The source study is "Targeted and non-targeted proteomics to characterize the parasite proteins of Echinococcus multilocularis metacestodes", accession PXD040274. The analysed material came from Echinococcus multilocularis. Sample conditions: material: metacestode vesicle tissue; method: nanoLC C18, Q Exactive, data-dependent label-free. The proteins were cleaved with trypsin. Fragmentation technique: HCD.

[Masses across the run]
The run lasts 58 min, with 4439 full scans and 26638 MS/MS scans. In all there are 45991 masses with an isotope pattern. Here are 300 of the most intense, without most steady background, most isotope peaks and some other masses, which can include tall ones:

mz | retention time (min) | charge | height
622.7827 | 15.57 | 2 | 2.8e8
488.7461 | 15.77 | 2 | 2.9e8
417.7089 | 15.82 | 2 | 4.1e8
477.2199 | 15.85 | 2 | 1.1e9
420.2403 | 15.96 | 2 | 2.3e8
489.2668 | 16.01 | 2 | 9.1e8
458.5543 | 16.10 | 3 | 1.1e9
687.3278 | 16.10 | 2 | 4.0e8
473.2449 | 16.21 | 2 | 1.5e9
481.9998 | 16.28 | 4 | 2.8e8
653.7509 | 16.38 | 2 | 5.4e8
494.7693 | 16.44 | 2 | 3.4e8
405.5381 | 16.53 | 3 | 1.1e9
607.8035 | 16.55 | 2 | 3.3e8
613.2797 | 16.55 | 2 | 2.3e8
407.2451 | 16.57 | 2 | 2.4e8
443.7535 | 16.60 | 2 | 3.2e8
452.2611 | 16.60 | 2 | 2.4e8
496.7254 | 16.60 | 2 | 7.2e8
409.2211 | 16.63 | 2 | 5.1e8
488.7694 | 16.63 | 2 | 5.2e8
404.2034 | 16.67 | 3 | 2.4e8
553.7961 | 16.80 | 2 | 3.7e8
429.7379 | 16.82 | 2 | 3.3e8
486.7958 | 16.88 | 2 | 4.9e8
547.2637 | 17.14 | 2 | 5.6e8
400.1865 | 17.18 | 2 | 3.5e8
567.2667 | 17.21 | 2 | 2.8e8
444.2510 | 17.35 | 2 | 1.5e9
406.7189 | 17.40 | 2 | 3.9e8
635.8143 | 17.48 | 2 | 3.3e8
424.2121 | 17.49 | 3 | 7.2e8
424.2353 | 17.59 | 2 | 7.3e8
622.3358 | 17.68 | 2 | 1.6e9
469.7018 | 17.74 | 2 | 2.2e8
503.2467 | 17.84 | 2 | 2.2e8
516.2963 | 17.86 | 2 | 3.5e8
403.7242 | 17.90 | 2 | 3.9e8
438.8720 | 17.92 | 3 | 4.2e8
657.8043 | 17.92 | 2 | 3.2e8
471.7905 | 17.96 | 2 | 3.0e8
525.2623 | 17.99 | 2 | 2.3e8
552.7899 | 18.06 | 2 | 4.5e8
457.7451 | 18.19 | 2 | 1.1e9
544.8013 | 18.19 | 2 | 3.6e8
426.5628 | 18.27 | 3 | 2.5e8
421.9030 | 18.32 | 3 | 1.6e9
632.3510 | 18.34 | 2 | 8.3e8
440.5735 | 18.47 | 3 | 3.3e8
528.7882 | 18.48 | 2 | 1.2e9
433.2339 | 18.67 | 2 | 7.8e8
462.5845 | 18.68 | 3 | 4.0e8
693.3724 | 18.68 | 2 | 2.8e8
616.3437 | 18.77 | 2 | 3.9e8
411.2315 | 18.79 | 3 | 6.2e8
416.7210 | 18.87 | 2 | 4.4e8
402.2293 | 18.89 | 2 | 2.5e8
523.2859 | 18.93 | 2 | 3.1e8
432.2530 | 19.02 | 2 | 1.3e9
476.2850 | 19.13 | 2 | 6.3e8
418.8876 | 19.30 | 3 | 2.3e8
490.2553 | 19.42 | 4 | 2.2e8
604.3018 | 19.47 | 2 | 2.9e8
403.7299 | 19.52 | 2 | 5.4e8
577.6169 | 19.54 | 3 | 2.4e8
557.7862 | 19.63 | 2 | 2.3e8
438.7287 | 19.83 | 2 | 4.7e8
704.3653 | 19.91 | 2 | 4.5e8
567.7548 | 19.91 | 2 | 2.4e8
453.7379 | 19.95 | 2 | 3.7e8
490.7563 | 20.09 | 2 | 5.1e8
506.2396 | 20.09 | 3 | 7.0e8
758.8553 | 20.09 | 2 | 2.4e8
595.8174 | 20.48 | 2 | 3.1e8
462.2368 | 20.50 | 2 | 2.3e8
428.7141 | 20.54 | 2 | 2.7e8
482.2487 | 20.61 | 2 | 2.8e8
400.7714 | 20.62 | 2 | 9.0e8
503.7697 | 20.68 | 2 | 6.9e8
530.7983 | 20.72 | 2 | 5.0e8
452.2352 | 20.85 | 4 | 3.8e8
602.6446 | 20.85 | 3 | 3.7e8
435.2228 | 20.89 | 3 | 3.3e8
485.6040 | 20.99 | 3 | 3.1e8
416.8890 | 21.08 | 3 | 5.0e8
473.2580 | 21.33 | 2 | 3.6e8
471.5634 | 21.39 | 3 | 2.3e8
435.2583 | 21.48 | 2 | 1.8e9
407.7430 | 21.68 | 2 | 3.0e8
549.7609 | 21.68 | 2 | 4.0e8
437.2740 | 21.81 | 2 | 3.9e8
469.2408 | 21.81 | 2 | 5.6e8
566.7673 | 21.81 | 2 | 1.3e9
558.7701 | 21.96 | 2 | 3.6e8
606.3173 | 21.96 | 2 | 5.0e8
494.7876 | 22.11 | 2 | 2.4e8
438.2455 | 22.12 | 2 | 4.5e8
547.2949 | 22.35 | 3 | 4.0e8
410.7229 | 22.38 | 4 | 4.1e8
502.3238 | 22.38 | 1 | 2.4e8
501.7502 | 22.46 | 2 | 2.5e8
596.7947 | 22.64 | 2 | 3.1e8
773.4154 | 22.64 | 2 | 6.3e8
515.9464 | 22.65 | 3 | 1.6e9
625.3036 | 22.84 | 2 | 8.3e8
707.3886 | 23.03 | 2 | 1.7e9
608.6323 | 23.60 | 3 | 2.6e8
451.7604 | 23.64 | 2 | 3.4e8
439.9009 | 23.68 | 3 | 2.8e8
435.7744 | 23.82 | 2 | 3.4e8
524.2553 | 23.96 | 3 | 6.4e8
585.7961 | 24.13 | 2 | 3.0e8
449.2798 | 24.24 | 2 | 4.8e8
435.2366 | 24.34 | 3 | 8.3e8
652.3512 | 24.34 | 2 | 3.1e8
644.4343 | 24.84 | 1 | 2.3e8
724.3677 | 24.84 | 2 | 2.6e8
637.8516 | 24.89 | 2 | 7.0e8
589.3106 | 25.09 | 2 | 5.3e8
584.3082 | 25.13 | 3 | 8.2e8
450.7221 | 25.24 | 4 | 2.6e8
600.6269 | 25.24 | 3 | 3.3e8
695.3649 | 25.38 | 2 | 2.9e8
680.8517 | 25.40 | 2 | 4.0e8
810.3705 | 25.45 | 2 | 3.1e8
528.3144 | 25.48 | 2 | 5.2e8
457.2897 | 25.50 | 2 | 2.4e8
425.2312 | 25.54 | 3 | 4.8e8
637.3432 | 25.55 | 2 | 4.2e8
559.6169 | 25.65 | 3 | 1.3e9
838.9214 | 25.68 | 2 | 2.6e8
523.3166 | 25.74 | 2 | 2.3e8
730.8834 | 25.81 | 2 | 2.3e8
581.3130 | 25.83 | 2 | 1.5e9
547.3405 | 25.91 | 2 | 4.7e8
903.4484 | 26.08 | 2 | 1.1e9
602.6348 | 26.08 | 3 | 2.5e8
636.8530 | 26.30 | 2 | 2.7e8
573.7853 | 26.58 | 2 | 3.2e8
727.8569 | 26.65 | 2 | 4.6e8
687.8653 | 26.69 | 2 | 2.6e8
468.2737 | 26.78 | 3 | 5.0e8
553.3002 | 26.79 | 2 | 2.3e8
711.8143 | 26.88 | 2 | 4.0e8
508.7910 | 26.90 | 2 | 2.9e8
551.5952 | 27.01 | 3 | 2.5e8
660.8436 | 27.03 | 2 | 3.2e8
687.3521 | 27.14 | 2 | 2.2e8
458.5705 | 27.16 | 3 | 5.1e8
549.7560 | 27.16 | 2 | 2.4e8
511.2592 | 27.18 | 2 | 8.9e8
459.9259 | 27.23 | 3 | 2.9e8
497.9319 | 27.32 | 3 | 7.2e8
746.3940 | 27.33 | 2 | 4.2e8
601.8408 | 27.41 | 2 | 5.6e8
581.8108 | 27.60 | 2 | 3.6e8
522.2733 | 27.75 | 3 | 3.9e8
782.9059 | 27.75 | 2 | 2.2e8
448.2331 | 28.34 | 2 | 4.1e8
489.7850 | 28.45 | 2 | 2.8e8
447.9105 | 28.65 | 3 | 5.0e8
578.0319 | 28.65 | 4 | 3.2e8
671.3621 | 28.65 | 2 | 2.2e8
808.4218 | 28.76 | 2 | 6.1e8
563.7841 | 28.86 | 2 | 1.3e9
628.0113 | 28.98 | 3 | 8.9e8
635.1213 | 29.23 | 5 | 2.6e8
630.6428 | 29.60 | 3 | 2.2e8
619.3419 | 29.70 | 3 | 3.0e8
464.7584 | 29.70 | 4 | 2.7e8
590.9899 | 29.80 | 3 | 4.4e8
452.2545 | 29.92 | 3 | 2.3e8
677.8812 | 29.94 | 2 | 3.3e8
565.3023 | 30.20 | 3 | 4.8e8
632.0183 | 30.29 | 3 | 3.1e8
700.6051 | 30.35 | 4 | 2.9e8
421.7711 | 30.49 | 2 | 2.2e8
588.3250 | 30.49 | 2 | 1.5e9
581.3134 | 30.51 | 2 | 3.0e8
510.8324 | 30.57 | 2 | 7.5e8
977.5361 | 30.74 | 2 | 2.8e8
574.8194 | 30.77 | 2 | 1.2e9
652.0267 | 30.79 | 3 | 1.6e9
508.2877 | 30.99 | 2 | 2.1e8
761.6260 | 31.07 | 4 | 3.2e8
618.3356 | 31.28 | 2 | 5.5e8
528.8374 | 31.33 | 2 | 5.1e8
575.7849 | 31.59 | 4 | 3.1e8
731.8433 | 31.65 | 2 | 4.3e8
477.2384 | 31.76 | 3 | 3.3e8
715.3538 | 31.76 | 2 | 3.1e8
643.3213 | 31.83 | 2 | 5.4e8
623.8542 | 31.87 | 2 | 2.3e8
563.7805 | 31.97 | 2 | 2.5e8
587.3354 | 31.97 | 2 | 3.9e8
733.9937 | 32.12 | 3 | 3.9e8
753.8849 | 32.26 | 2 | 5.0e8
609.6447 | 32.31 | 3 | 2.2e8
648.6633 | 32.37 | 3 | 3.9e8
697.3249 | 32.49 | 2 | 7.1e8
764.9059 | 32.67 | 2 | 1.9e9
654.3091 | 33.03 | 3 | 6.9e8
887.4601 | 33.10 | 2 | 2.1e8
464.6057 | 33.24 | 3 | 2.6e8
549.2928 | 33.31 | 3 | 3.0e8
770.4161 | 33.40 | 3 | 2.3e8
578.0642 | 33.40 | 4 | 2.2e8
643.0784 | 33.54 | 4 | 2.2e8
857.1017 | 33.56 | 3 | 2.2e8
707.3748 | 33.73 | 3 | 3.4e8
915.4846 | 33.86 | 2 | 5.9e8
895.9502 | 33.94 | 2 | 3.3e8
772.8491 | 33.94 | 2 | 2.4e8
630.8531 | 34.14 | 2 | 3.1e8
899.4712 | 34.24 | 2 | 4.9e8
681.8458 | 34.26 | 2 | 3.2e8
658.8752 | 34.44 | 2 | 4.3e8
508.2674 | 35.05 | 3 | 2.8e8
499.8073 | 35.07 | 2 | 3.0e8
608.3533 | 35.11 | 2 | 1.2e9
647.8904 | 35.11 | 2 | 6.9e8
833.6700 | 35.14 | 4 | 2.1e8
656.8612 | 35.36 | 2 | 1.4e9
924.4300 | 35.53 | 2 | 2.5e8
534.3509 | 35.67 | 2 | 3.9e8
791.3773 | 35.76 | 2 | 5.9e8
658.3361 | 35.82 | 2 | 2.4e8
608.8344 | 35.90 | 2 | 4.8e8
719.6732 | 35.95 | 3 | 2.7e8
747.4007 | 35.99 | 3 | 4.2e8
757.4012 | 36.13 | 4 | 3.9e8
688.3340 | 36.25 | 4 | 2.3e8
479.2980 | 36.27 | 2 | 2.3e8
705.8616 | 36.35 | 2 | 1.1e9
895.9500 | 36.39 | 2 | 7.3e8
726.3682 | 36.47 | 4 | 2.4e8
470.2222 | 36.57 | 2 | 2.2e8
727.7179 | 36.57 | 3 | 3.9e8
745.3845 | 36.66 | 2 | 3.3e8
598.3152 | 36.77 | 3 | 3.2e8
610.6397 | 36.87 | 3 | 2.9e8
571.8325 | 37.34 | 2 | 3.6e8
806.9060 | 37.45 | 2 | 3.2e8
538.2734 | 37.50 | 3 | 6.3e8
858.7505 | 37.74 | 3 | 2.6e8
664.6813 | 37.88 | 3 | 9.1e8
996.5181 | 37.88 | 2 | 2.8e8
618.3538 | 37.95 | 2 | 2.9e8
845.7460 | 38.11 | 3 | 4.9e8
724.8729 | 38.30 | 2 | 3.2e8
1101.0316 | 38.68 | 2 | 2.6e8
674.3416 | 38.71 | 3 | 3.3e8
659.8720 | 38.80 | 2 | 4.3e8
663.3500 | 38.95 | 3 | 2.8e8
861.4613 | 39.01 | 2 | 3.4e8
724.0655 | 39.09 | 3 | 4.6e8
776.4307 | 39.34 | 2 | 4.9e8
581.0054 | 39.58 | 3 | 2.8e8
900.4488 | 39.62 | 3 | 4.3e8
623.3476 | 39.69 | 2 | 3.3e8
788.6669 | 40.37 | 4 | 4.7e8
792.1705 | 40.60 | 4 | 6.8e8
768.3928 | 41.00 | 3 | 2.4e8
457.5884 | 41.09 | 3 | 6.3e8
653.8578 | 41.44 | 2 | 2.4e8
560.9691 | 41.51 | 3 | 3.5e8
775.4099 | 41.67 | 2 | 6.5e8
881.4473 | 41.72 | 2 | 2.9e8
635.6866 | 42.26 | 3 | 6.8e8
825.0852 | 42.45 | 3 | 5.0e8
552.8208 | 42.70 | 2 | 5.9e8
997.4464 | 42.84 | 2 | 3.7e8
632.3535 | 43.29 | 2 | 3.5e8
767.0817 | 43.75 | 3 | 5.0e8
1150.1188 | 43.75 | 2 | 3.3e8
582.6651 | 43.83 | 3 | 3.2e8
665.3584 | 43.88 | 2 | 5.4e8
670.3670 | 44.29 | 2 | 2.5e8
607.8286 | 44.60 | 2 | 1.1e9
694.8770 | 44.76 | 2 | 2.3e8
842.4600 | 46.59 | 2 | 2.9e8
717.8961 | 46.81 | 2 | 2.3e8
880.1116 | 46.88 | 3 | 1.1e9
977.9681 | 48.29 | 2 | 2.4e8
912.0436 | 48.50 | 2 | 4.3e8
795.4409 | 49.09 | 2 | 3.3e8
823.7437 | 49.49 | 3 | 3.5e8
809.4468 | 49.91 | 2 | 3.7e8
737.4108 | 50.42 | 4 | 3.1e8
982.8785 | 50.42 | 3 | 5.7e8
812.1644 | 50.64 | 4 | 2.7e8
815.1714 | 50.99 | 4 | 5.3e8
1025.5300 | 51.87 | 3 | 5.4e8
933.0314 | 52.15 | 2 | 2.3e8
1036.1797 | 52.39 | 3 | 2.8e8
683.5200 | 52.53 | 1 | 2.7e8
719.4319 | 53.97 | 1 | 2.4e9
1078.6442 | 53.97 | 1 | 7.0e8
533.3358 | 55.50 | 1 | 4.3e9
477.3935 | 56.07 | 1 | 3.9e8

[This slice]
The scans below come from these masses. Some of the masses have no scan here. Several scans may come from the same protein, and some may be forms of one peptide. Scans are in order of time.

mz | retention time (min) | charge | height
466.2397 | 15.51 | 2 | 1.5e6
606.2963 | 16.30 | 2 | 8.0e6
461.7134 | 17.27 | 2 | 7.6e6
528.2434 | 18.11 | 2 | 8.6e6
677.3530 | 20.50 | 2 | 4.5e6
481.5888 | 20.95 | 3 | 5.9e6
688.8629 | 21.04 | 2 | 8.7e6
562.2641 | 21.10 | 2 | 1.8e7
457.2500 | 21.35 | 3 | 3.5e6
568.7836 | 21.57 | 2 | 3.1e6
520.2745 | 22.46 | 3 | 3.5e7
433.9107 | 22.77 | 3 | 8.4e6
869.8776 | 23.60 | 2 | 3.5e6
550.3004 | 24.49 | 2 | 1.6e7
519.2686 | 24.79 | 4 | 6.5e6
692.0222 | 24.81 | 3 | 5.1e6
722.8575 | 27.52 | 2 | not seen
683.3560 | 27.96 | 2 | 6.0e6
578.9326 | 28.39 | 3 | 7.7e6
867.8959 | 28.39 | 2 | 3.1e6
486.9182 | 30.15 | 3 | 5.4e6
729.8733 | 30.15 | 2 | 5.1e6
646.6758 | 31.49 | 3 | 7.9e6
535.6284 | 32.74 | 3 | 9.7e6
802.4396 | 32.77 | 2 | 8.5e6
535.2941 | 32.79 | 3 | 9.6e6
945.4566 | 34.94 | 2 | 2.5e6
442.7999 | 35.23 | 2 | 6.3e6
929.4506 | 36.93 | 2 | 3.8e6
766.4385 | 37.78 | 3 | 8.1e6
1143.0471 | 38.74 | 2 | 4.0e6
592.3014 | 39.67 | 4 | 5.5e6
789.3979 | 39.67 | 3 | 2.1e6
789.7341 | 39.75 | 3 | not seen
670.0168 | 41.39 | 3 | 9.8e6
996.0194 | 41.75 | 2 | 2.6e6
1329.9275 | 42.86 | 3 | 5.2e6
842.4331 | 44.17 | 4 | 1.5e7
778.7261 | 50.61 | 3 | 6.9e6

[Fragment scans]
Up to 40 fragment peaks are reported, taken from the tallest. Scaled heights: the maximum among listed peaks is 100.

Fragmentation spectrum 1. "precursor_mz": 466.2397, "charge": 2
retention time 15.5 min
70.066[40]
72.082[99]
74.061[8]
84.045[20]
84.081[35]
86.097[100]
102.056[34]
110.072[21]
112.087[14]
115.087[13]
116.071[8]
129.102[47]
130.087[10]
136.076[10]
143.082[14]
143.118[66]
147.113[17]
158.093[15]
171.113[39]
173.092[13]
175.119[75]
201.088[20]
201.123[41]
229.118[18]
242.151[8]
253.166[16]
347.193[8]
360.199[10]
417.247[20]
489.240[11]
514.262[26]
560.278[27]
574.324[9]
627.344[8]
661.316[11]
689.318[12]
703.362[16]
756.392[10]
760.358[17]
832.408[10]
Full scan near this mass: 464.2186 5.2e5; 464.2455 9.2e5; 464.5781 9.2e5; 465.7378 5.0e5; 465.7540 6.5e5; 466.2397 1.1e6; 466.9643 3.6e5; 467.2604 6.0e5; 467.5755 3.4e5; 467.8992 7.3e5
Sequence: VEELNAEK, probability 99%
Fragment annotation: Imm-L/I 86.097; Imm-V 72.082; y(1)-H2O 129.102; a(2) 201.123; Imm-K-NH3 84.081; Imm-E 102.056; Imm-E-H2O 84.045; b(2) 229.118; y(1) 147.113; y(6) 703.362; y(7) 832.408; y(1)-NH3 130.087; y(5) 574.324; y(3) 347.193

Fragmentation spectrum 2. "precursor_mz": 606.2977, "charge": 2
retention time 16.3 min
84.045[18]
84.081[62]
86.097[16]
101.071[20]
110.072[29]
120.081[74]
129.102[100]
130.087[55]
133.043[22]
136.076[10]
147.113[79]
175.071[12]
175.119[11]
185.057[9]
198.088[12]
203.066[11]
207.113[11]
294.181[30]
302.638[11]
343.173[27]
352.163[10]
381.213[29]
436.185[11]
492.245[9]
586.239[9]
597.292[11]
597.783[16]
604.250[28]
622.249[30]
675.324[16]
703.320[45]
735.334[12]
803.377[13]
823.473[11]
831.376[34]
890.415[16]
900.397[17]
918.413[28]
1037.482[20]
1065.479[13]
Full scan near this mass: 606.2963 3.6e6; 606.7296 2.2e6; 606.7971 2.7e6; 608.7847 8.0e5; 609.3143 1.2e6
Sequence: RADC[Carbamidomethyl]TVQSFK, probability 99%
Fragment annotation: y(1)-H2O 129.102; y(1) 147.113; Imm-F 120.081; Imm-K-NH3 84.081; y(1)-NH3 130.087; b(6) 703.320; b(7) 831.376; y(2) 294.181; y(3) 381.213; b(5) 604.250; b(8) 918.413; b(3) 343.173; Imm-C(cam) 133.043; Imm-Q 101.071; y(9)-H2O 1037.482; Imm-Q-NH3 84.045; b(8)-H2O 900.397; a(8) 890.415; a(6) 675.324; parent-NH3^2 597.783; b(9) 1065.479; a(7) 803.377; parent-H2O^2 597.292; b(6)^2 352.163; y(4)-NH3 492.245; b(5)-H2O 586.239

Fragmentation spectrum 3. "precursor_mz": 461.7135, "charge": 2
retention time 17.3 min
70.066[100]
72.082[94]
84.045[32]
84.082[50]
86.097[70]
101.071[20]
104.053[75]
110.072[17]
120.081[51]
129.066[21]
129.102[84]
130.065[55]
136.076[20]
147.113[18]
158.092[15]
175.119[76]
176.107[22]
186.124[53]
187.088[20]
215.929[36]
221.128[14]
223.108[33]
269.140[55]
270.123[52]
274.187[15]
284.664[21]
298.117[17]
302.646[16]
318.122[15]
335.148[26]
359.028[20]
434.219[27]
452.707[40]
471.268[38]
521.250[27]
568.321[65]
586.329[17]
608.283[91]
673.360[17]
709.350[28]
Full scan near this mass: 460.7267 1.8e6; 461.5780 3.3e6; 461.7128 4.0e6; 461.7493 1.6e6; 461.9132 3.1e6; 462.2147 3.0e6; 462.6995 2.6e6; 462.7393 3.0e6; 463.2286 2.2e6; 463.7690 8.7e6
Sequence: QWSSVC[Carbamidomethyl]R, probability 99%
Fragment annotation: Imm-V 72.082; y(5) 608.283; y(1) 175.119; parent-H2O^2 452.707; Imm-Q-NH3 84.045; y(4) 521.250; y(3) 434.219; y(2) 335.148; a(1) 101.071; b(2)-NH3 298.117; y(2)-NH3 318.122; y(1)-NH3 158.092

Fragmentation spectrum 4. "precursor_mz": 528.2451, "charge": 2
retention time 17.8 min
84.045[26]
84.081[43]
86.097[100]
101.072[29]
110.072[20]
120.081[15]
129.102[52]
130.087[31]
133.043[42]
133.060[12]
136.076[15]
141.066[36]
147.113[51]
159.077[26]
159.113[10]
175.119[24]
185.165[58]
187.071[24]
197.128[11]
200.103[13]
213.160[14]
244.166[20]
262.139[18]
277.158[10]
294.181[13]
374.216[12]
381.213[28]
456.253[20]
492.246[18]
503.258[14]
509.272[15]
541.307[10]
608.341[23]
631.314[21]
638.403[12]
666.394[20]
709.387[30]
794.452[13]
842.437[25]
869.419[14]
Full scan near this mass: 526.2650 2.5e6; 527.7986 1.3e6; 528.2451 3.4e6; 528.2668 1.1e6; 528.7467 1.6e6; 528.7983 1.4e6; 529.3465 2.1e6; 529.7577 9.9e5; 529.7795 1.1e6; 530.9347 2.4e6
Against scan 2, this peptide measures about 156.11 Da lighter. Shared peaks include that scan's y(1), y(2) and y(3). Moved by the same mass: scan 2's b(3) to 187.071 (b(2) here).
Sequence: ADC[Carbamidomethyl]TVQSFK, probability 99%
Fragment annotation: y(1)-H2O 129.102; y(1) 147.113; Imm-K-NH3 84.081; Imm-C(cam) 133.043; y(1)-NH3 130.087; y(6) 709.387; Imm-Q 101.072; y(3) 381.213; a(2) 159.077; Imm-Q-NH3 84.045; b(2) 187.071; y(5) 608.341; y(4)-NH3 492.246; y(4) 509.272; Imm-F 120.081; y(7) 869.419; y(2) 294.181; y(2)-NH3 277.158

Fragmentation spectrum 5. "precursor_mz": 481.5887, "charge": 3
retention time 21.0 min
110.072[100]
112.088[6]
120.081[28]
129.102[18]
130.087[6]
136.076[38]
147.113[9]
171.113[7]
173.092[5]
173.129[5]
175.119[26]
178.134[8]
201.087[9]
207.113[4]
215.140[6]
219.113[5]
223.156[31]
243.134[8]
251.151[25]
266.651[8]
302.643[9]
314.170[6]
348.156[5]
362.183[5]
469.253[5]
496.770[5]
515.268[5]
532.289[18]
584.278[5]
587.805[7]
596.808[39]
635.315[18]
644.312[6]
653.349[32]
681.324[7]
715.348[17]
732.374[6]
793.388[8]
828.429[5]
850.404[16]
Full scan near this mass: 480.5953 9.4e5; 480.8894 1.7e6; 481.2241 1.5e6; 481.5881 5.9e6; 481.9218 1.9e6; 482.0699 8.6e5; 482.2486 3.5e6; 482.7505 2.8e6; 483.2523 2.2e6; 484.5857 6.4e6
Sequence: HLEAFIAESNRR, probability 99%
Fragment annotation: Imm-H 110.072; y(10)^2 596.808; y(11)^2 653.349; a(2) 223.156; Imm-F 120.081; y(1) 175.119; b(2) 251.151; y(6)-NH3 715.348; int EA 201.087; int LE 243.134; y(4)^2 266.651; y(10)-H2O^2 587.805; int LEA 314.170; y(5)-NH3 644.312; Imm-R-NH3 112.088; int LE-CO 215.140; y(6) 732.374; int EA-CO 173.092; b(3)-H2O 362.183; y(4)-NH3 515.268; int AF 219.113; y(7)-NH3 828.429; y(8)^2 496.770; int EAF 348.156

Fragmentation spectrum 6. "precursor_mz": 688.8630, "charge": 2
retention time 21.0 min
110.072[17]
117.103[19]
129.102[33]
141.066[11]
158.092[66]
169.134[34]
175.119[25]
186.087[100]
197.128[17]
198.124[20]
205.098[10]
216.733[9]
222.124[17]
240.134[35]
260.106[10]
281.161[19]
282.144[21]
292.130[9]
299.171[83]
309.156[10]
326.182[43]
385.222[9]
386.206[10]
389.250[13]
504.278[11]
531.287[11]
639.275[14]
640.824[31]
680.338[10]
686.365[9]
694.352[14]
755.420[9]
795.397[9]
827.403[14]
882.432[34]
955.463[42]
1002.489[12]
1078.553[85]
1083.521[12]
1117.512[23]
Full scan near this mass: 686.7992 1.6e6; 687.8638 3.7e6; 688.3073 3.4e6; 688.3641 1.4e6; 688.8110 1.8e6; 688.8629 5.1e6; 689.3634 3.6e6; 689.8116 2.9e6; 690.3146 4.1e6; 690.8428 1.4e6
Sequence: NAIPVSTYQQQK, probability 99%
Fragment annotation: b(2) 186.087; y(9) 1078.553; b(3) 299.171; a(2) 158.092; int PV-CO 169.134; y(7) 882.432; y(1)-H2O 129.102; b(3)-NH3 282.144; b(3)-H2O 281.161; int PV 197.128; y(5) 694.352; y(4) 531.287; y(3)-NH3 386.206; y(3)-H2O 385.222; y(6) 795.397; int YQ 292.130

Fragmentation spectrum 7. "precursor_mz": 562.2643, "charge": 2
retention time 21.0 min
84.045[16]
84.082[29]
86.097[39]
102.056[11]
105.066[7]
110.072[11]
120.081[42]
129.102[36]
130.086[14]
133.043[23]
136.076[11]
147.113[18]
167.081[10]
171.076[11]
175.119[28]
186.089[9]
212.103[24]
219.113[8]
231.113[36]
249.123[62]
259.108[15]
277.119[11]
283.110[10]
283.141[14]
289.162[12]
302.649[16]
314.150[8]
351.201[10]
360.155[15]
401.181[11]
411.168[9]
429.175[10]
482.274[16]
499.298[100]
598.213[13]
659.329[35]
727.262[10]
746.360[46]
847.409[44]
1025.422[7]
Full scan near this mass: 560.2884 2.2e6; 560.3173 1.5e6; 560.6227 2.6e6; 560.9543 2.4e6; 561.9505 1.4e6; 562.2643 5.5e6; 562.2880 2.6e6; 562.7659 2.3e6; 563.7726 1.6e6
Sequence: EFTSC[Carbamidomethyl]PLNR, probability 99%
Fragment annotation: y(4) 499.298; a(2) 249.123; y(6) 746.360; y(7) 847.409; Imm-F 120.081; Imm-L/I 86.097; y(5) 659.329; y(1) 175.119; Imm-C(cam) 133.043; y(4)-NH3 482.274; Imm-E-H2O 84.045; b(3)-H2O 360.155; b(2)-H2O 259.108; y(2) 289.162; b(2) 277.119; a(1) 102.056

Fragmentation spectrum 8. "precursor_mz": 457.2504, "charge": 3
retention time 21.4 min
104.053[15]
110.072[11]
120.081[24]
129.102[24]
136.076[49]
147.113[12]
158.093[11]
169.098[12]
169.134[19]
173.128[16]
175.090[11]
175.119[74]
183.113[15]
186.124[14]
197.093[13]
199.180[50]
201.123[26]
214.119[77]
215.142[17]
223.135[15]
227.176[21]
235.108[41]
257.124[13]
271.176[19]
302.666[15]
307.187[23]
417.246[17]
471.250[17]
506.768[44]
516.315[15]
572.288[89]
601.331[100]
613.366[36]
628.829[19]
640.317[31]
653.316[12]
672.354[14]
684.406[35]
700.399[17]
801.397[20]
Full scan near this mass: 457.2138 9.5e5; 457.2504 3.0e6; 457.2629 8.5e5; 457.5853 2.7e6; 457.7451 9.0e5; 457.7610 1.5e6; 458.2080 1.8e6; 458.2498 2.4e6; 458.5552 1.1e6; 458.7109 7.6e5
Sequence: ILMAGQVPDRGGR, probability 99%
Fragment annotation: y(11)^2 572.288; y(1) 175.119; a(2) 199.180; y(10)^2 506.768; y(6)-NH3 640.317; b(2) 227.176; y(12)^2 628.829; y(9)^2 471.250; y(4)^2 223.135; Imm-M 104.053; int AGQ 257.124; y(1)-NH3 158.093

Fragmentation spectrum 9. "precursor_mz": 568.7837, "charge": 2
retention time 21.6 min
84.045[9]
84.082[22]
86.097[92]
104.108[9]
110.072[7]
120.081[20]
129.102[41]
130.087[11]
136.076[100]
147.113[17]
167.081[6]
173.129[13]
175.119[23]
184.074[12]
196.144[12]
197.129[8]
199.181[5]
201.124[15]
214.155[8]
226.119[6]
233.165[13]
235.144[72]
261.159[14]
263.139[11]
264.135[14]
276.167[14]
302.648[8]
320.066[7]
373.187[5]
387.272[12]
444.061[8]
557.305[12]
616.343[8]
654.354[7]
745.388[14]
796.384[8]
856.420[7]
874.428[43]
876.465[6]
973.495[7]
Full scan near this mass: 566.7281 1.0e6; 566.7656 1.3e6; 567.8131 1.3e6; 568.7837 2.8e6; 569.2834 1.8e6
Sequence: YVEENDLVR, probability 99%
Fragment annotation: Imm-Y 136.076; Imm-L/I 86.097; a(2) 235.144; y(7) 874.428; y(1) 175.119; y(6) 745.388; y(3) 387.272; b(2) 263.139; Imm-E-H2O 84.045; y(5) 616.343; y(7)-H2O 856.420; y(8) 973.495

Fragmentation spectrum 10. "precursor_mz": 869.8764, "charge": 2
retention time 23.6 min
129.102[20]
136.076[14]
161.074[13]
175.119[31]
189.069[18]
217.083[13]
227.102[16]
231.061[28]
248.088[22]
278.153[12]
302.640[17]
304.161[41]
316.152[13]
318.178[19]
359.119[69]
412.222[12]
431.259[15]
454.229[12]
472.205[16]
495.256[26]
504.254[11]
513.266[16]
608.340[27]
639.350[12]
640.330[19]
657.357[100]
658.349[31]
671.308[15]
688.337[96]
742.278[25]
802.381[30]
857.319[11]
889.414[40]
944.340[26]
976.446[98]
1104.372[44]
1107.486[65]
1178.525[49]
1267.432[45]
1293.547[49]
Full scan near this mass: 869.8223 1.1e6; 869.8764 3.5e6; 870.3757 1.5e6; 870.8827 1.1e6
Sequence: GMGSLDAMSSNPSSQNR, probability 99%
Fragment annotation: y(9) 976.446; y(6) 688.337; y(10) 1107.486; y(12) 1293.547; y(11) 1178.525; y(8) 889.414; y(1) 175.119; y(7) 802.381; b(2) 189.069; y(6)-NH3 671.308; int SLD 316.152; a(2) 161.074; y(4) 504.254

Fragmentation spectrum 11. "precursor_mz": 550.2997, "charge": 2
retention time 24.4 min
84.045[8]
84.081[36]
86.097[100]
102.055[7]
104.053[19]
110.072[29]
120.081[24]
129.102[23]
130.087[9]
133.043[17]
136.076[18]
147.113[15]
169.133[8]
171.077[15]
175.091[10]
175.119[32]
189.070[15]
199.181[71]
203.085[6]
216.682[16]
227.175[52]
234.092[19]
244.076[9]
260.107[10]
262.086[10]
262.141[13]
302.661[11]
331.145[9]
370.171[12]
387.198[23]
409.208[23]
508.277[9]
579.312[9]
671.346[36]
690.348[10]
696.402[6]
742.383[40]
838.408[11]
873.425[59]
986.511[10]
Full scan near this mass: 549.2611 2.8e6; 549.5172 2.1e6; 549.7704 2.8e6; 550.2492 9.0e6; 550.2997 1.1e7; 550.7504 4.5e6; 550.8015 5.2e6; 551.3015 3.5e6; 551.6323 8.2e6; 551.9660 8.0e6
Sequence: ILMAGQVPDR, probability 99%
Fragment annotation: Imm-L/I 86.097; a(2) 199.181; y(8) 873.425; b(2) 227.175; y(7) 742.383; y(6) 671.346; y(1) 175.119; y(3) 387.198; Imm-M 104.053; y(3)-NH3 370.171; int MAG 260.107; y(9) 986.511; int MA-CO 175.091; Imm-Q-NH3 84.045; int MA 203.085
Another precursor seems to contribute: C[Carbamidomethyl]TMQAVFDK, 2+, precursor 550.25. Ions: y(1) 147.113; b(2) 262.086; y(2) 262.141; y(3) 409.208; y(4) 508.277; y(5) 579.312; y(7) 838.408

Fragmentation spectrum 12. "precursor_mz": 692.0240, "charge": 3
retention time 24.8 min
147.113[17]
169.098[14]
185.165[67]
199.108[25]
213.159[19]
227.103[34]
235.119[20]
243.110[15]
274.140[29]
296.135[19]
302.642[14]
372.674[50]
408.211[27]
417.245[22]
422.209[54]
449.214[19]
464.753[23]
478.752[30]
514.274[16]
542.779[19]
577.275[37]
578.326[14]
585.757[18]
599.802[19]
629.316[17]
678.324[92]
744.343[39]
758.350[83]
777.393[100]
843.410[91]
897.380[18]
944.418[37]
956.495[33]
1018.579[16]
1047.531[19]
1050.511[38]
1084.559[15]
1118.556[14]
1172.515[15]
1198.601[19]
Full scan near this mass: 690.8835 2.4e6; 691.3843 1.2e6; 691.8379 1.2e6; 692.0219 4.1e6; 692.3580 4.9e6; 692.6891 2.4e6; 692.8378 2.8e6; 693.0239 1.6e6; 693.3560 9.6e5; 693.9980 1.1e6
Sequence: SAHPHVDVIAGNVVTC[Carbamidomethyl]AQAK, probability 99%
Fragment annotation: y(7) 777.393; y(6) 678.324; b(8) 843.410; int VI-CO 185.165; b(8)^2 422.209; b(7)^2 372.674; b(7) 744.343; y(5) 577.275; b(9) 956.495; b(9)^2 478.752; y(4) 417.245; int HP 235.119; b(3) 296.135; int VI 213.159; int PHVD 449.214; b(12)^2 599.802; y(10) 1047.531; b(12) 1198.601; b(11)^2 542.779; y(1) 147.113; b(6) 629.316; b(10)^2 514.274; b(11) 1084.559; int AGN 243.110; y(11) 1118.556

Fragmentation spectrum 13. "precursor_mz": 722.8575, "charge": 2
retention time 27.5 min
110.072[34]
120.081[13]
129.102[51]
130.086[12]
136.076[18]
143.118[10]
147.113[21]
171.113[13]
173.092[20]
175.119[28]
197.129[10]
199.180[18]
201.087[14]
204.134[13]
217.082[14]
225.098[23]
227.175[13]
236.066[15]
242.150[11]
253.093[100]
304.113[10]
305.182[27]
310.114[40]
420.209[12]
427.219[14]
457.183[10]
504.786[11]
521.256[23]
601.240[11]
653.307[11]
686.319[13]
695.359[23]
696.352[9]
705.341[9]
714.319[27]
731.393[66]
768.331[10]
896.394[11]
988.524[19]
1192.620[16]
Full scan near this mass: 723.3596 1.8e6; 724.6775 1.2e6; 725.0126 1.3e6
Sequence: DHGFSGIPITDTGK, probability 99%
Fragment annotation: b(2) 253.093; y(7) 731.393; y(1)-H2O 129.102; b(3) 310.114; Imm-H 110.072; y(3) 305.182; b(7) 714.319; y(5) 521.256; a(2) 225.098; y(1) 147.113; y(10) 988.524; y(12) 1192.620; int TD 217.082; int PITD 427.219; int GI 171.113; y(2) 204.134; Imm-F 120.081; y(1)-NH3 130.086; y(4) 420.209; b(6) 601.240; b(4) 457.183; int GI-CO 143.118

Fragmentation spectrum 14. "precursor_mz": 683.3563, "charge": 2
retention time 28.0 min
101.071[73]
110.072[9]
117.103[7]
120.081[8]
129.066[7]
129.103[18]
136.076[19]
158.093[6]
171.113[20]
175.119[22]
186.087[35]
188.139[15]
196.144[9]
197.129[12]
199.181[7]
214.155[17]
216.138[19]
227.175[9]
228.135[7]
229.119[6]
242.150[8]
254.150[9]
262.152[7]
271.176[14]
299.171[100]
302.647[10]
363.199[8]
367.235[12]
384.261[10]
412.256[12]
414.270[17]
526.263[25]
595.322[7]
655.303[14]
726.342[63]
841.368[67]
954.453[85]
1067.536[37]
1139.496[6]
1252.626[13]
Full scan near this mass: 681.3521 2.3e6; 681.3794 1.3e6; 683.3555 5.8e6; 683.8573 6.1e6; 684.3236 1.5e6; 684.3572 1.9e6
Sequence: IGQILDAEYTSR, probability 99%
Fragment annotation: b(3) 299.171; y(8) 954.453; Imm-Q 101.071; y(7) 841.368; y(6) 726.342; y(9) 1067.536; int GQ 186.087; y(4) 526.263; y(1) 175.119; b(2) 171.113; Imm-Y 136.076; int QI-CO 214.155; a(3) 271.176; y(5) 655.303; y(11) 1252.626; b(4) 412.256; a(4) 384.261; int IL 227.175; y(3) 363.199; int QI 242.150; y(2) 262.152; int IL-CO 199.181; y(1)-NH3 158.093; int LD 229.119

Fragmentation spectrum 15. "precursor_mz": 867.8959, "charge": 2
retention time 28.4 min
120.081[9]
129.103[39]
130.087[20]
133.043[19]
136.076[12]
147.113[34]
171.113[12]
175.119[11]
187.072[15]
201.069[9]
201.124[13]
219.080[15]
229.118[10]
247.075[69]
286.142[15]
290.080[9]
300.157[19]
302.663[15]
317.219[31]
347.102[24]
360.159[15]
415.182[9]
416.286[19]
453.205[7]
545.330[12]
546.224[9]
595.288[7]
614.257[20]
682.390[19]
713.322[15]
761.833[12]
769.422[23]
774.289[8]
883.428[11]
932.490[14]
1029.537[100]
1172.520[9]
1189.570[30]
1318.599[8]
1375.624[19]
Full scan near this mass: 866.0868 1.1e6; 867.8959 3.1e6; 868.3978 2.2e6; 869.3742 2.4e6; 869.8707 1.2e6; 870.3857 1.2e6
Sequence: MDLGEC[Carbamidomethyl]PYSHEVGLK, probability 99%
Fragment annotation: y(9) 1029.537; b(2) 247.075; y(1)-H2O 129.103; y(1) 147.113; y(3) 317.219; y(10) 1189.570; int GEC[Carbamidomethyl] 347.102; y(7) 769.422; y(1)-NH3 130.087; int PYSHE 614.257; y(6) 682.390; y(4) 416.286; int LGE 300.157; y(12) 1375.624; Imm-C(cam) 133.043; int DLG 286.142; b(3) 360.159; a(2) 219.080; int PYSHEV 713.322; int GE 187.072; y(8) 932.490; int DL-CO 201.124; Imm-Y 136.076; y(5) 545.330; int LG 171.113; int DL 229.118; int EC[Carbamidomethyl] 290.080; int DLGE 415.182; b(5) 546.224; y(11) 1318.599; y(10)^2 595.288

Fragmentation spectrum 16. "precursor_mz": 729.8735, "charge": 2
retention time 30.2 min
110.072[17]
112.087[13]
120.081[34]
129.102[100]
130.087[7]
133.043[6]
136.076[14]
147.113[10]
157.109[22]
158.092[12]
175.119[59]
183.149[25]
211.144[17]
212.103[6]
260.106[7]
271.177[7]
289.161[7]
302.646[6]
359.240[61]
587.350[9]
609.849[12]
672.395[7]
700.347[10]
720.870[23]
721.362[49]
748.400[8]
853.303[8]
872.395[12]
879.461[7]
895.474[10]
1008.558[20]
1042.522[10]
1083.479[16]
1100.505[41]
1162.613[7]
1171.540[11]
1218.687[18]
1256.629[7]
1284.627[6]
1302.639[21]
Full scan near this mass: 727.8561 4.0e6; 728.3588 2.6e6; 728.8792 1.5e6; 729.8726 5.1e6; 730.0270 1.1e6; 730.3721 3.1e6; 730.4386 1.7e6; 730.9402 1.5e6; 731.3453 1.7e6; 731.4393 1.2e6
Sequence: RPYYYEIDALR, probability 99%
Fragment annotation: y(3) 359.240; y(1) 175.119; parent-NH3^2 721.362; b(8) 1100.505; parent-H2O^2 720.870; y(1)-H2O 157.109; y(10) 1302.639; b(8)-NH3 1083.479; Imm-Y 136.076; Imm-R-NH3 112.087; y(1)-NH3 158.092; b(6) 872.395; b(9) 1171.540; y(8) 1042.522; y(5) 587.350; a(10) 1256.629; y(7) 879.461; y(2)-NH3 271.177; b(10) 1284.627

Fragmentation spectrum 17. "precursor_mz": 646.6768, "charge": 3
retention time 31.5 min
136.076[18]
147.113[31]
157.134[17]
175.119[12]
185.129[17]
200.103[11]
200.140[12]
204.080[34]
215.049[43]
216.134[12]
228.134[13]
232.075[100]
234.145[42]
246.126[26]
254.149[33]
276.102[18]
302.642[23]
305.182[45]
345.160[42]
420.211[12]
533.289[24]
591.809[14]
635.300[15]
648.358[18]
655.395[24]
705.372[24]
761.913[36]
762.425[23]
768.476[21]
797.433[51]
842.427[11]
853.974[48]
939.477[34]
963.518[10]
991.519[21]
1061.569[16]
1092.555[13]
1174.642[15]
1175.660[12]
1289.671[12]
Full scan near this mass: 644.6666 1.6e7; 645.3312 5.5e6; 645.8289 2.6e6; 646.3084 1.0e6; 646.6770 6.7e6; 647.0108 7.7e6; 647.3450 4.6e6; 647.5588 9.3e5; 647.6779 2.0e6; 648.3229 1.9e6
Sequence: AC[Carbamidomethyl]LALNLSRPPPDIDASK, probability 99%
Fragment annotation: b(2) 232.075; y(15)^2 797.433; y(16)^2 853.974; y(3) 305.182; y(2) 234.145; b(3) 345.160; y(14)^2 761.913; a(2) 204.080; y(9) 939.477; y(1) 147.113; y(13)^2 705.372; y(5) 533.289; y(12)^2 648.358; int LA 185.129; int LA-CO 157.134; int PPPDID 635.300; y(11)^2 591.809; int LN 228.134; y(2)-H2O 216.134; y(4) 420.211; int LN-CO 200.140; y(8) 842.427

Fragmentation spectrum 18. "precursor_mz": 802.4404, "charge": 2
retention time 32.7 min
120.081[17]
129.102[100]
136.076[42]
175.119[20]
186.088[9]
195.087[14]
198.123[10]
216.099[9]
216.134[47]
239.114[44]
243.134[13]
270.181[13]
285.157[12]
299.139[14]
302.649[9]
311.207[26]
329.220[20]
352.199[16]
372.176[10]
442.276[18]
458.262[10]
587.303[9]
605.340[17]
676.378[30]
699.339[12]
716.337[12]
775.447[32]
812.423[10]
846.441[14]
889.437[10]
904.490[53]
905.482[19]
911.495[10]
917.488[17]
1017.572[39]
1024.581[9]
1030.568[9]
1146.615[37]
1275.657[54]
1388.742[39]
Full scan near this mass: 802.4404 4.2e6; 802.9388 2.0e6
Sequence: SKLEEIEVAYGPLR, probability 99%
Fragment annotation: y(11) 1275.657; y(8) 904.490; b(2) 216.134; Imm-Y 136.076; y(12) 1388.742; y(9) 1017.572; y(10) 1146.615; y(7) 775.447; y(6) 676.378; b(3)-H2O 311.207; b(3) 329.220; y(1) 175.119; y(4) 442.276; y(5) 605.340; int LE 243.134; int LEE 372.176; b(2)-H2O 198.123; b(4) 458.262; b(5) 587.303

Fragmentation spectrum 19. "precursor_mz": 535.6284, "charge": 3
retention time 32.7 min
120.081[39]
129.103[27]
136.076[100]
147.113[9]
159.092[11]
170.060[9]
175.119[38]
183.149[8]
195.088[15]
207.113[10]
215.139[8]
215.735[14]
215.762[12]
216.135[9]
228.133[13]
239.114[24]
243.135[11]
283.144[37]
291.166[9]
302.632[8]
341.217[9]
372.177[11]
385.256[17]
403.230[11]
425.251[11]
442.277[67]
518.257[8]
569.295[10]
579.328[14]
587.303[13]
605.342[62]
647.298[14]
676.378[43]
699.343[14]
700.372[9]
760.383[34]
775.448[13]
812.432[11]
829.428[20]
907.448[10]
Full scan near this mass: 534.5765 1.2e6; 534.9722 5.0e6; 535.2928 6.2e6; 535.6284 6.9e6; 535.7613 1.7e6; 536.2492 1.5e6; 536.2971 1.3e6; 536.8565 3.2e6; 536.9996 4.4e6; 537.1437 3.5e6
Sequence: SKLEEIEVAYGPLR isolated at M+1, probability 99%
Fragment annotation: Imm-Y 136.076; y(4) 442.277; y(5) 605.342; y(6) 676.378; y(1) 175.119; b(7) 829.428; y(3) 385.256; y(7) 775.448; b(5) 587.303; y(4)-NH3 425.251; int LE 243.135; int LEE 372.177; b(5)-H2O 569.295; b(2) 216.135; int LE-CO 215.139

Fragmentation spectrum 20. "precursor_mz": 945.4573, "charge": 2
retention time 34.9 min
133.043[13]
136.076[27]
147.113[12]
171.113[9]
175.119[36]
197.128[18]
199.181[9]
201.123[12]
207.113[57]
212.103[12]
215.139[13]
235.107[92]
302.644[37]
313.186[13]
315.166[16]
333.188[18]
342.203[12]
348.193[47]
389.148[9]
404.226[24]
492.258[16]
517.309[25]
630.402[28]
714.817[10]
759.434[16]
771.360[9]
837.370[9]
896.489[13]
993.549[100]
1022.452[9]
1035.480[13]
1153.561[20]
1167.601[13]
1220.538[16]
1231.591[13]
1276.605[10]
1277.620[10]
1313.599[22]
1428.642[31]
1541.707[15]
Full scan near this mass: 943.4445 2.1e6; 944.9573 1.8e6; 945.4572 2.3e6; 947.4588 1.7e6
Sequence: SFLLDC[Carbamidomethyl]C[Carbamidomethyl]PHEILAGTR isolated at M+1, probability 99%
Fragment annotation: y(9) 993.549; b(2) 235.107; a(2) 207.113; b(3) 348.193; y(1) 175.119; y(12) 1428.642; y(6) 630.402; y(5) 517.309; y(4) 404.226; y(11) 1313.599; y(10) 1153.561; y(3) 333.188; y(7) 759.434; y(13) 1541.707; Imm-C(cam) 133.043; y(8) 896.489; int LLD 342.203; y(12)^2 714.817; y(13)^2 771.360; int LDC[Carbamidomethyl] 389.148

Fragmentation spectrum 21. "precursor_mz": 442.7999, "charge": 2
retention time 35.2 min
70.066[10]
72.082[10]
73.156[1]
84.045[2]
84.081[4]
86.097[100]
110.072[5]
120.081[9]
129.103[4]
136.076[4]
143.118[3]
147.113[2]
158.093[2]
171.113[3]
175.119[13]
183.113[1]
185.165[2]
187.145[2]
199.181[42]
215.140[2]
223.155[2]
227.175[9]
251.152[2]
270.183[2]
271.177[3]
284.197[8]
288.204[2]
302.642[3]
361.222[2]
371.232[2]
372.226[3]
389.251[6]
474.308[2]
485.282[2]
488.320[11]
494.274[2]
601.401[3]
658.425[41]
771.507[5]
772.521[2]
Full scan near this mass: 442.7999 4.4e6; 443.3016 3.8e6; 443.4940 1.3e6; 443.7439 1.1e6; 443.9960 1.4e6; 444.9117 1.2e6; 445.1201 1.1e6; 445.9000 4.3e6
Sequence: LLGLVTLR, probability 99%
Fragment annotation: Imm-L/I 86.097; a(2) 199.181; y(6) 658.425; y(1) 175.119; y(4) 488.320; Imm-V 72.082; b(2) 227.175; b(3) 284.197; y(3) 389.251; y(7) 771.507; y(3)-NH3 372.226; int LG-CO 143.118; y(5) 601.401; int LG 171.113; y(2)-NH3 271.177; y(1)-NH3 158.093; int GLV 270.183; int TL 215.140; int TL-CO 187.145; y(2) 288.204; int GLVT 371.232

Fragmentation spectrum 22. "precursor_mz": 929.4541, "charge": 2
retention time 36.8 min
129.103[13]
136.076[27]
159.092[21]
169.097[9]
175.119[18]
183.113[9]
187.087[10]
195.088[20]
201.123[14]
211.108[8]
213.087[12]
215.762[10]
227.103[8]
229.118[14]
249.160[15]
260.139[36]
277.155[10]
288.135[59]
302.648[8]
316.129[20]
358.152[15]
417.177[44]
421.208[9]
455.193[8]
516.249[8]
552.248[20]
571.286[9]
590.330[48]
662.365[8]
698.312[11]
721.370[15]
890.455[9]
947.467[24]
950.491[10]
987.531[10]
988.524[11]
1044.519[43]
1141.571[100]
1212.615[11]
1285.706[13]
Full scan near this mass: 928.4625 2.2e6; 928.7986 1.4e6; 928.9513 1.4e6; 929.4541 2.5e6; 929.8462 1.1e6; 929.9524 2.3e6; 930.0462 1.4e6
Sequence: TWEVEAPPPEMPAFQK isolated at M+1, probability 99%
Fragment annotation: y(10) 1141.571; b(2) 288.135; y(5) 590.330; b(3) 417.177; y(9) 1044.519; a(2) 260.139; y(8) 947.467; Imm-W 159.092; int WE 316.129; int PPPEM 552.248; y(6) 721.370; int EV 229.118; int EV-CO 201.123; y(1)-H2O 129.103; b(6)-H2O 698.312; y(11) 1212.615; int PPPE 421.208; y(10)^2 571.286; int AP 169.097; int EV-H2O 211.108; int PPEM 455.193; int PE 227.103; b(4) 516.249

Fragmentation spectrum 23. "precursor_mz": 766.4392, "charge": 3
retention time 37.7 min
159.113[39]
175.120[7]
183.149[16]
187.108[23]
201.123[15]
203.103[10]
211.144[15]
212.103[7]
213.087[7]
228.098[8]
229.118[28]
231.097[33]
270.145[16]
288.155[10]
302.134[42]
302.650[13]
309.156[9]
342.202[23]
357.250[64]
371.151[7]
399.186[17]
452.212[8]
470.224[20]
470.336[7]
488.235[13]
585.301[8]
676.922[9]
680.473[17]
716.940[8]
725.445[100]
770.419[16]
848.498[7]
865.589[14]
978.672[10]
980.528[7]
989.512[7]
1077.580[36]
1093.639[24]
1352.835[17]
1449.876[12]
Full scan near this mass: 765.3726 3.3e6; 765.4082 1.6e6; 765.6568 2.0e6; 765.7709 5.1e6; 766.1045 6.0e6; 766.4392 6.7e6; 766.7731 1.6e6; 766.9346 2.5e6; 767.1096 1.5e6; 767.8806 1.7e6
Sequence: SVTEAISSAPPNYLGKPILPLK isolated at M+2, probability 90%
Fragment annotation: y(13)^2 725.445; y(3) 357.250; int TEA 302.134; a(2) 159.113; int TE 231.097; b(2) 187.108; b(5)-H2O 470.224; y(6) 680.473; y(12) 1352.835; b(4)-H2O 399.186; int PI-CO 183.149; b(3)-H2O 270.145; int PI 211.144; int VT 201.123; y(8) 865.589; b(5) 488.235; y(13) 1449.876; b(3) 288.155; y(9) 978.672; int TE-CO 203.103; int PPN 309.156; y(12)^2 676.922; y(13)-NH3^2 716.940; int PPNYL 585.301; int PN 212.103; int TE-H2O 213.087; y(4) 470.336

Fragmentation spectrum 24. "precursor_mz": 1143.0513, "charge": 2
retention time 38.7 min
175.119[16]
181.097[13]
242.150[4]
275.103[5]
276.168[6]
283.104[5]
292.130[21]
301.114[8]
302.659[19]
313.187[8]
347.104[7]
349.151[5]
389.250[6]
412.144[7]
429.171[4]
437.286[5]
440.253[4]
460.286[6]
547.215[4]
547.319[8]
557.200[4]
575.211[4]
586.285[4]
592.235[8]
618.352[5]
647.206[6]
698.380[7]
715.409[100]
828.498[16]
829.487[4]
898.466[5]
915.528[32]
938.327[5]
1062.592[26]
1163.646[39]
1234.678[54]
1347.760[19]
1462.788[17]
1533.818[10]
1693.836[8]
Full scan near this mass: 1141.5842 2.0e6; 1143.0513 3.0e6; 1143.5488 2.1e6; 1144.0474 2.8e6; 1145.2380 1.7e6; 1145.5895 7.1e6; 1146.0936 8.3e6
Sequence: YQGNEC[Carbamidomethyl]ADIATFSLPASAITR, probability 99%
Fragment annotation: y(7) 715.409; y(12) 1234.678; y(11) 1163.646; y(9) 915.528; y(10) 1062.592; b(2) 292.130; y(13) 1347.760; y(14) 1462.788; y(8) 828.498; y(1) 175.119; y(15) 1533.818; y(16) 1693.836; b(5) 592.235; y(5) 547.319; int GNE 301.114; int C[Carbamidomethyl]AD 347.104; y(7)-NH3 698.380; y(4) 460.286; y(2) 276.168; y(3) 389.250; b(3) 349.151; b(2)-NH3 275.103; int GNE-H2O 283.104; y(6) 618.352; b(8) 938.327; b(5)-NH3 575.211; int QGNE 429.171; int PASAI 440.253

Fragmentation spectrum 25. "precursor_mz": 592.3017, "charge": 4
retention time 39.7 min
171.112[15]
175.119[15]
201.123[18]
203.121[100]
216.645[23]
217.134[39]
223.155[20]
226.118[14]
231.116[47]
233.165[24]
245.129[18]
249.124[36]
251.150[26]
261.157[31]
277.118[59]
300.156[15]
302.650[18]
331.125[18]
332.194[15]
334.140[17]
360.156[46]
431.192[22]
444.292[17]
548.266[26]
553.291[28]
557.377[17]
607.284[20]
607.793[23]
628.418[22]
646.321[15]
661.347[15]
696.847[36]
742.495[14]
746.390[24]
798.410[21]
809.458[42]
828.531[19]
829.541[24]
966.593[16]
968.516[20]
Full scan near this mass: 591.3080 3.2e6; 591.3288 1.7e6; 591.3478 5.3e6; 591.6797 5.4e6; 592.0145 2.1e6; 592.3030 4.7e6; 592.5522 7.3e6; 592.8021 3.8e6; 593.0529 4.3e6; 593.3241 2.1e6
Sequence: VMTPFDALVTADHGIHLSEANK, probability 99%
Fragment annotation: a(2) 203.121; b(2) 231.116; int PFD 360.156; y(13)^2 696.847; y(2) 261.157; y(10)^2 553.291; y(5) 548.266; y(14)^2 746.390; int PFDA 431.192; y(7) 798.410; y(9) 968.516; int FDA 334.140; y(12)^2 646.321; y(6) 661.347; int DAL 300.156; y(3) 332.194
Another precursor seems to contribute: SGADIHILHSLALLGVR, 3+, precursor 591.34. Ions: y(1) 175.119; b(4) 331.125; y(4) 444.292; y(5) 557.377; y(6) 628.418; y(8) 828.531

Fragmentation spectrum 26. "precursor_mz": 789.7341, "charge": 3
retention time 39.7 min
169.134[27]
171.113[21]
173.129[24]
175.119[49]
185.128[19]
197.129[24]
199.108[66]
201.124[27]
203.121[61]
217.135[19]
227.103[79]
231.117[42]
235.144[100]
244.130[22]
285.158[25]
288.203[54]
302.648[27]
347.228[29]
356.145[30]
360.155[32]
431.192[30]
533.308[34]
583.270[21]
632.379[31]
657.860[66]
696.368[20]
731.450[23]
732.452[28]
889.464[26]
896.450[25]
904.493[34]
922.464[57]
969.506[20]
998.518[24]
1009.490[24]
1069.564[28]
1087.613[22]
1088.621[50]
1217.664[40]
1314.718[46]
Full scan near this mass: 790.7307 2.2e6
Sequence: VMTPFDALVTADHGIHLSEANK isolated at M+1, probability 35%
Fragment annotation: a(2) 203.121; b(2) 231.117; y(19)-NH3^2 1009.490; y(2)-NH3 244.130; y(18)^2 969.506

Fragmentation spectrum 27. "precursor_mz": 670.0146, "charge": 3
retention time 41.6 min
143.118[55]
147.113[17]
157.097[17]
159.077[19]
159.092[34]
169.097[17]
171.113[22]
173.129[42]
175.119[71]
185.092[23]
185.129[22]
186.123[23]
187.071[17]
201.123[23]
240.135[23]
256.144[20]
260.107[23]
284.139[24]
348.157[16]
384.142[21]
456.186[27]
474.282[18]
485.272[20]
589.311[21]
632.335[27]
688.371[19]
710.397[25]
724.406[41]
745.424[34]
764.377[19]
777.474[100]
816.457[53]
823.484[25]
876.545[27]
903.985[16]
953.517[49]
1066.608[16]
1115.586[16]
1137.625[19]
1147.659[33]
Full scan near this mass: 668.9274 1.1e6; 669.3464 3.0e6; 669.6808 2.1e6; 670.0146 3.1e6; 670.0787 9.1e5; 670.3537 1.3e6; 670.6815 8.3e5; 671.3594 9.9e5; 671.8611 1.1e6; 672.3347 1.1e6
Sequence: ASMQASPWGDVVPHLLAAR isolated at M+2, probability 80%
Fragment annotation: y(7) 777.474; y(1) 175.119; Imm-W 159.092; y(11) 1147.659; int PWGD 456.186; y(8) 876.545; b(2) 159.077

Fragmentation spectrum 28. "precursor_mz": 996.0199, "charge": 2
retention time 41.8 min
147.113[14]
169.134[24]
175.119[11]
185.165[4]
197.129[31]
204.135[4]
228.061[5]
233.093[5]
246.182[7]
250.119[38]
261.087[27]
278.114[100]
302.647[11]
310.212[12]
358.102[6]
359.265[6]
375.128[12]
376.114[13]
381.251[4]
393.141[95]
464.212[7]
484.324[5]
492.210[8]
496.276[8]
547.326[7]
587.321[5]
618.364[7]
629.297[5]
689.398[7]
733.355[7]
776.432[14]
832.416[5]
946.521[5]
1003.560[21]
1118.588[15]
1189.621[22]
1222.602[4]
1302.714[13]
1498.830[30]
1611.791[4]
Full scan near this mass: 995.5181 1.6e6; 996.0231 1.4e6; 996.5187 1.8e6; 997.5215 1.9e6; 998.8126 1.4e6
Sequence: NYDVPVIADGGISAAGMIVK isolated at M+1, probability 99%
Fragment annotation: b(2) 278.114; b(3) 393.141; a(2) 250.119; int VP 197.129; y(16) 1498.830; b(2)-NH3 261.087; int VP-CO 169.134; y(13) 1189.621; y(11) 1003.560; y(12) 1118.588; y(8) 776.432; y(1) 147.113; y(14) 1302.714; b(3)-NH3 376.114; b(3)-H2O 375.128; int PVI 310.212; int PVIAD 496.276; b(4) 492.210; y(7) 689.398; y(6) 618.364; y(2) 246.182; y(5) 547.326; a(4) 464.212; y(3) 359.265; int PVIA 381.251

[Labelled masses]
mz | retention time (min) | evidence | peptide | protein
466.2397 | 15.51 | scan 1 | VEELNAEK | LUC7 (A0A068Y1K2)
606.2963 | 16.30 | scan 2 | RADC[Carbamidomethyl]TVQSFK | Protein FAM98A (A0A068Y4J4)
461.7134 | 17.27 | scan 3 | QWSSVC[Carbamidomethyl]R | Protein FAM98A (A0A068Y4J4)
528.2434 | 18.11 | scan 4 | ADC[Carbamidomethyl]TVQSFK | Protein FAM98A (A0A068Y4J4)
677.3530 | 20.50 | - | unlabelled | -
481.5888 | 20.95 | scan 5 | HLEAFIAESNRR | LUC7 (A0A068Y1K2)
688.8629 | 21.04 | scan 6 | NAIPVSTYQQQK | LUC7 (A0A068Y1K2)
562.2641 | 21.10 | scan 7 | EFTSC[Carbamidomethyl]PLNR | Protein FAM98A (A0A068Y4J4)
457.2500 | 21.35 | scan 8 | ILMAGQVPDRGGR | Protein FAM98A (A0A068Y4J4)
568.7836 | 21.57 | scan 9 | YVEENDLVR | LUC7 (A0A068Y1K2)
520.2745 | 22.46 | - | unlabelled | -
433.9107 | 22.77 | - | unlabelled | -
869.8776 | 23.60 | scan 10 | GMGSLDAMSSNPSSQNR | Inosine-5'-monophosphate dehydrogenase (A0A087VYN7)
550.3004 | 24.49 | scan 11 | ILMAGQVPDR | Protein FAM98A (A0A068Y4J4)
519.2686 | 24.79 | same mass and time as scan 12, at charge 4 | SAHPHVDVIAGNVVTC[Carbamidomethyl]AQAK | Inosine-5'-monophosphate dehydrogenase (A0A087VYN7)
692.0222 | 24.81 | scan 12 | SAHPHVDVIAGNVVTC[Carbamidomethyl]AQAK | Inosine-5'-monophosphate dehydrogenase (A0A087VYN7)
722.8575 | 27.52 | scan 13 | DHGFSGIPITDTGK | Inosine-5'-monophosphate dehydrogenase (A0A087VYN7)
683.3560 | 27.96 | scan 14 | IGQILDAEYTSR | Protein FAM98A (A0A068Y4J4)
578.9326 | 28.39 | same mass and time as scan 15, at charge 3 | MDLGEC[Carbamidomethyl]PYSHEVGLK | LUC7 (A0A068Y1K2)
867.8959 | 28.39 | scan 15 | MDLGEC[Carbamidomethyl]PYSHEVGLK | LUC7 (A0A068Y1K2)
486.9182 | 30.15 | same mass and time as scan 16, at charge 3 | RPYYYEIDALR | LUC7 (A0A068Y1K2)
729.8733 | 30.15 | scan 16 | RPYYYEIDALR | LUC7 (A0A068Y1K2)
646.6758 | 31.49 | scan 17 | AC[Carbamidomethyl]LALNLSRPPPDIDASK | Protein FAM98A (A0A068Y4J4)
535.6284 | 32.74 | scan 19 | SKLEEIEVAYGPLR isolated at M+1 | Protein FAM98A (A0A068Y4J4)
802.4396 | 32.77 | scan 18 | SKLEEIEVAYGPLR | Protein FAM98A (A0A068Y4J4)
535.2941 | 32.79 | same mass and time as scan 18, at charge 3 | SKLEEIEVAYGPLR | Protein FAM98A (A0A068Y4J4)
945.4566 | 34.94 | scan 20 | SFLLDC[Carbamidomethyl]C[Carbamidomethyl]PHEILAGTR isolated at M+1 | LUC7 (A0A068Y1K2)
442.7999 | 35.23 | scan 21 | LLGLVTLR | Inosine-5'-monophosphate dehydrogenase (A0A087VYN7)
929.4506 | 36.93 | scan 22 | TWEVEAPPPEMPAFQK isolated at M+1 | Protein FAM98A (A0A068Y4J4)
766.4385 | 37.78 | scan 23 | SVTEAISSAPPNYLGKPILPLK isolated at M+2 | Protein FAM98A (A0A068Y4J4)
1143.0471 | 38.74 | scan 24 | YQGNEC[Carbamidomethyl]ADIATFSLPASAITR | Protein FAM98A (A0A068Y4J4)
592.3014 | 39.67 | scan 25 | VMTPFDALVTADHGIHLSEANK | Inosine-5'-monophosphate dehydrogenase (A0A087VYN7)
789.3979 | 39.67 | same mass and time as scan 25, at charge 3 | VMTPFDALVTADHGIHLSEANK | Inosine-5'-monophosphate dehydrogenase (A0A087VYN7)
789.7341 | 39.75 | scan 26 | VMTPFDALVTADHGIHLSEANK isolated at M+1 (only a guess) | Inosine-5'-monophosphate dehydrogenase (A0A087VYN7), if the peptide is right
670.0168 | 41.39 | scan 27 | ASMQASPWGDVVPHLLAAR isolated at M+2 (uncertain) | Protein FAM98A (A0A068Y4J4), if the peptide is right
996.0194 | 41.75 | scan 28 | NYDVPVIADGGISAAGMIVK isolated at M+1 | Inosine-5'-monophosphate dehydrogenase (A0A087VYN7)
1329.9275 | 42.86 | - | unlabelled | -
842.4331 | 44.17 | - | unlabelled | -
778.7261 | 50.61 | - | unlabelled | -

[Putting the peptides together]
- Scans 1, 5, 6, 9, 15, 16 and 20: 7 peptides of LUC7 (A0A068Y1K2). These scans cover residues 36-66, 76-98, 157-164, 173-184 and 229-237 of its 294 residues.
- Scans 2, 3, 4, 7, 8, 11, 14, 17, 18, 19, 22, 23 and 24: 12 peptides of Protein FAM98A (EmuJ_000433700, A0A068Y4J4). These scans cover residues 11-31, 136-153, 161-182, 188-206, 213-222, 229-242 and 278-315 of its 1179 residues. Scan 27 may belong here too.
- Scans 10, 12, 13, 21, 25 and 28: 6 peptides of Inosine-5'-monophosphate dehydrogenase (EmuJ_000120200, A0A087VYN7). These scans cover residues 129-142, 147-154, 171-192, 285-304, 349-368 and 406-422 of its 519 residues. Scan 26 may belong here too.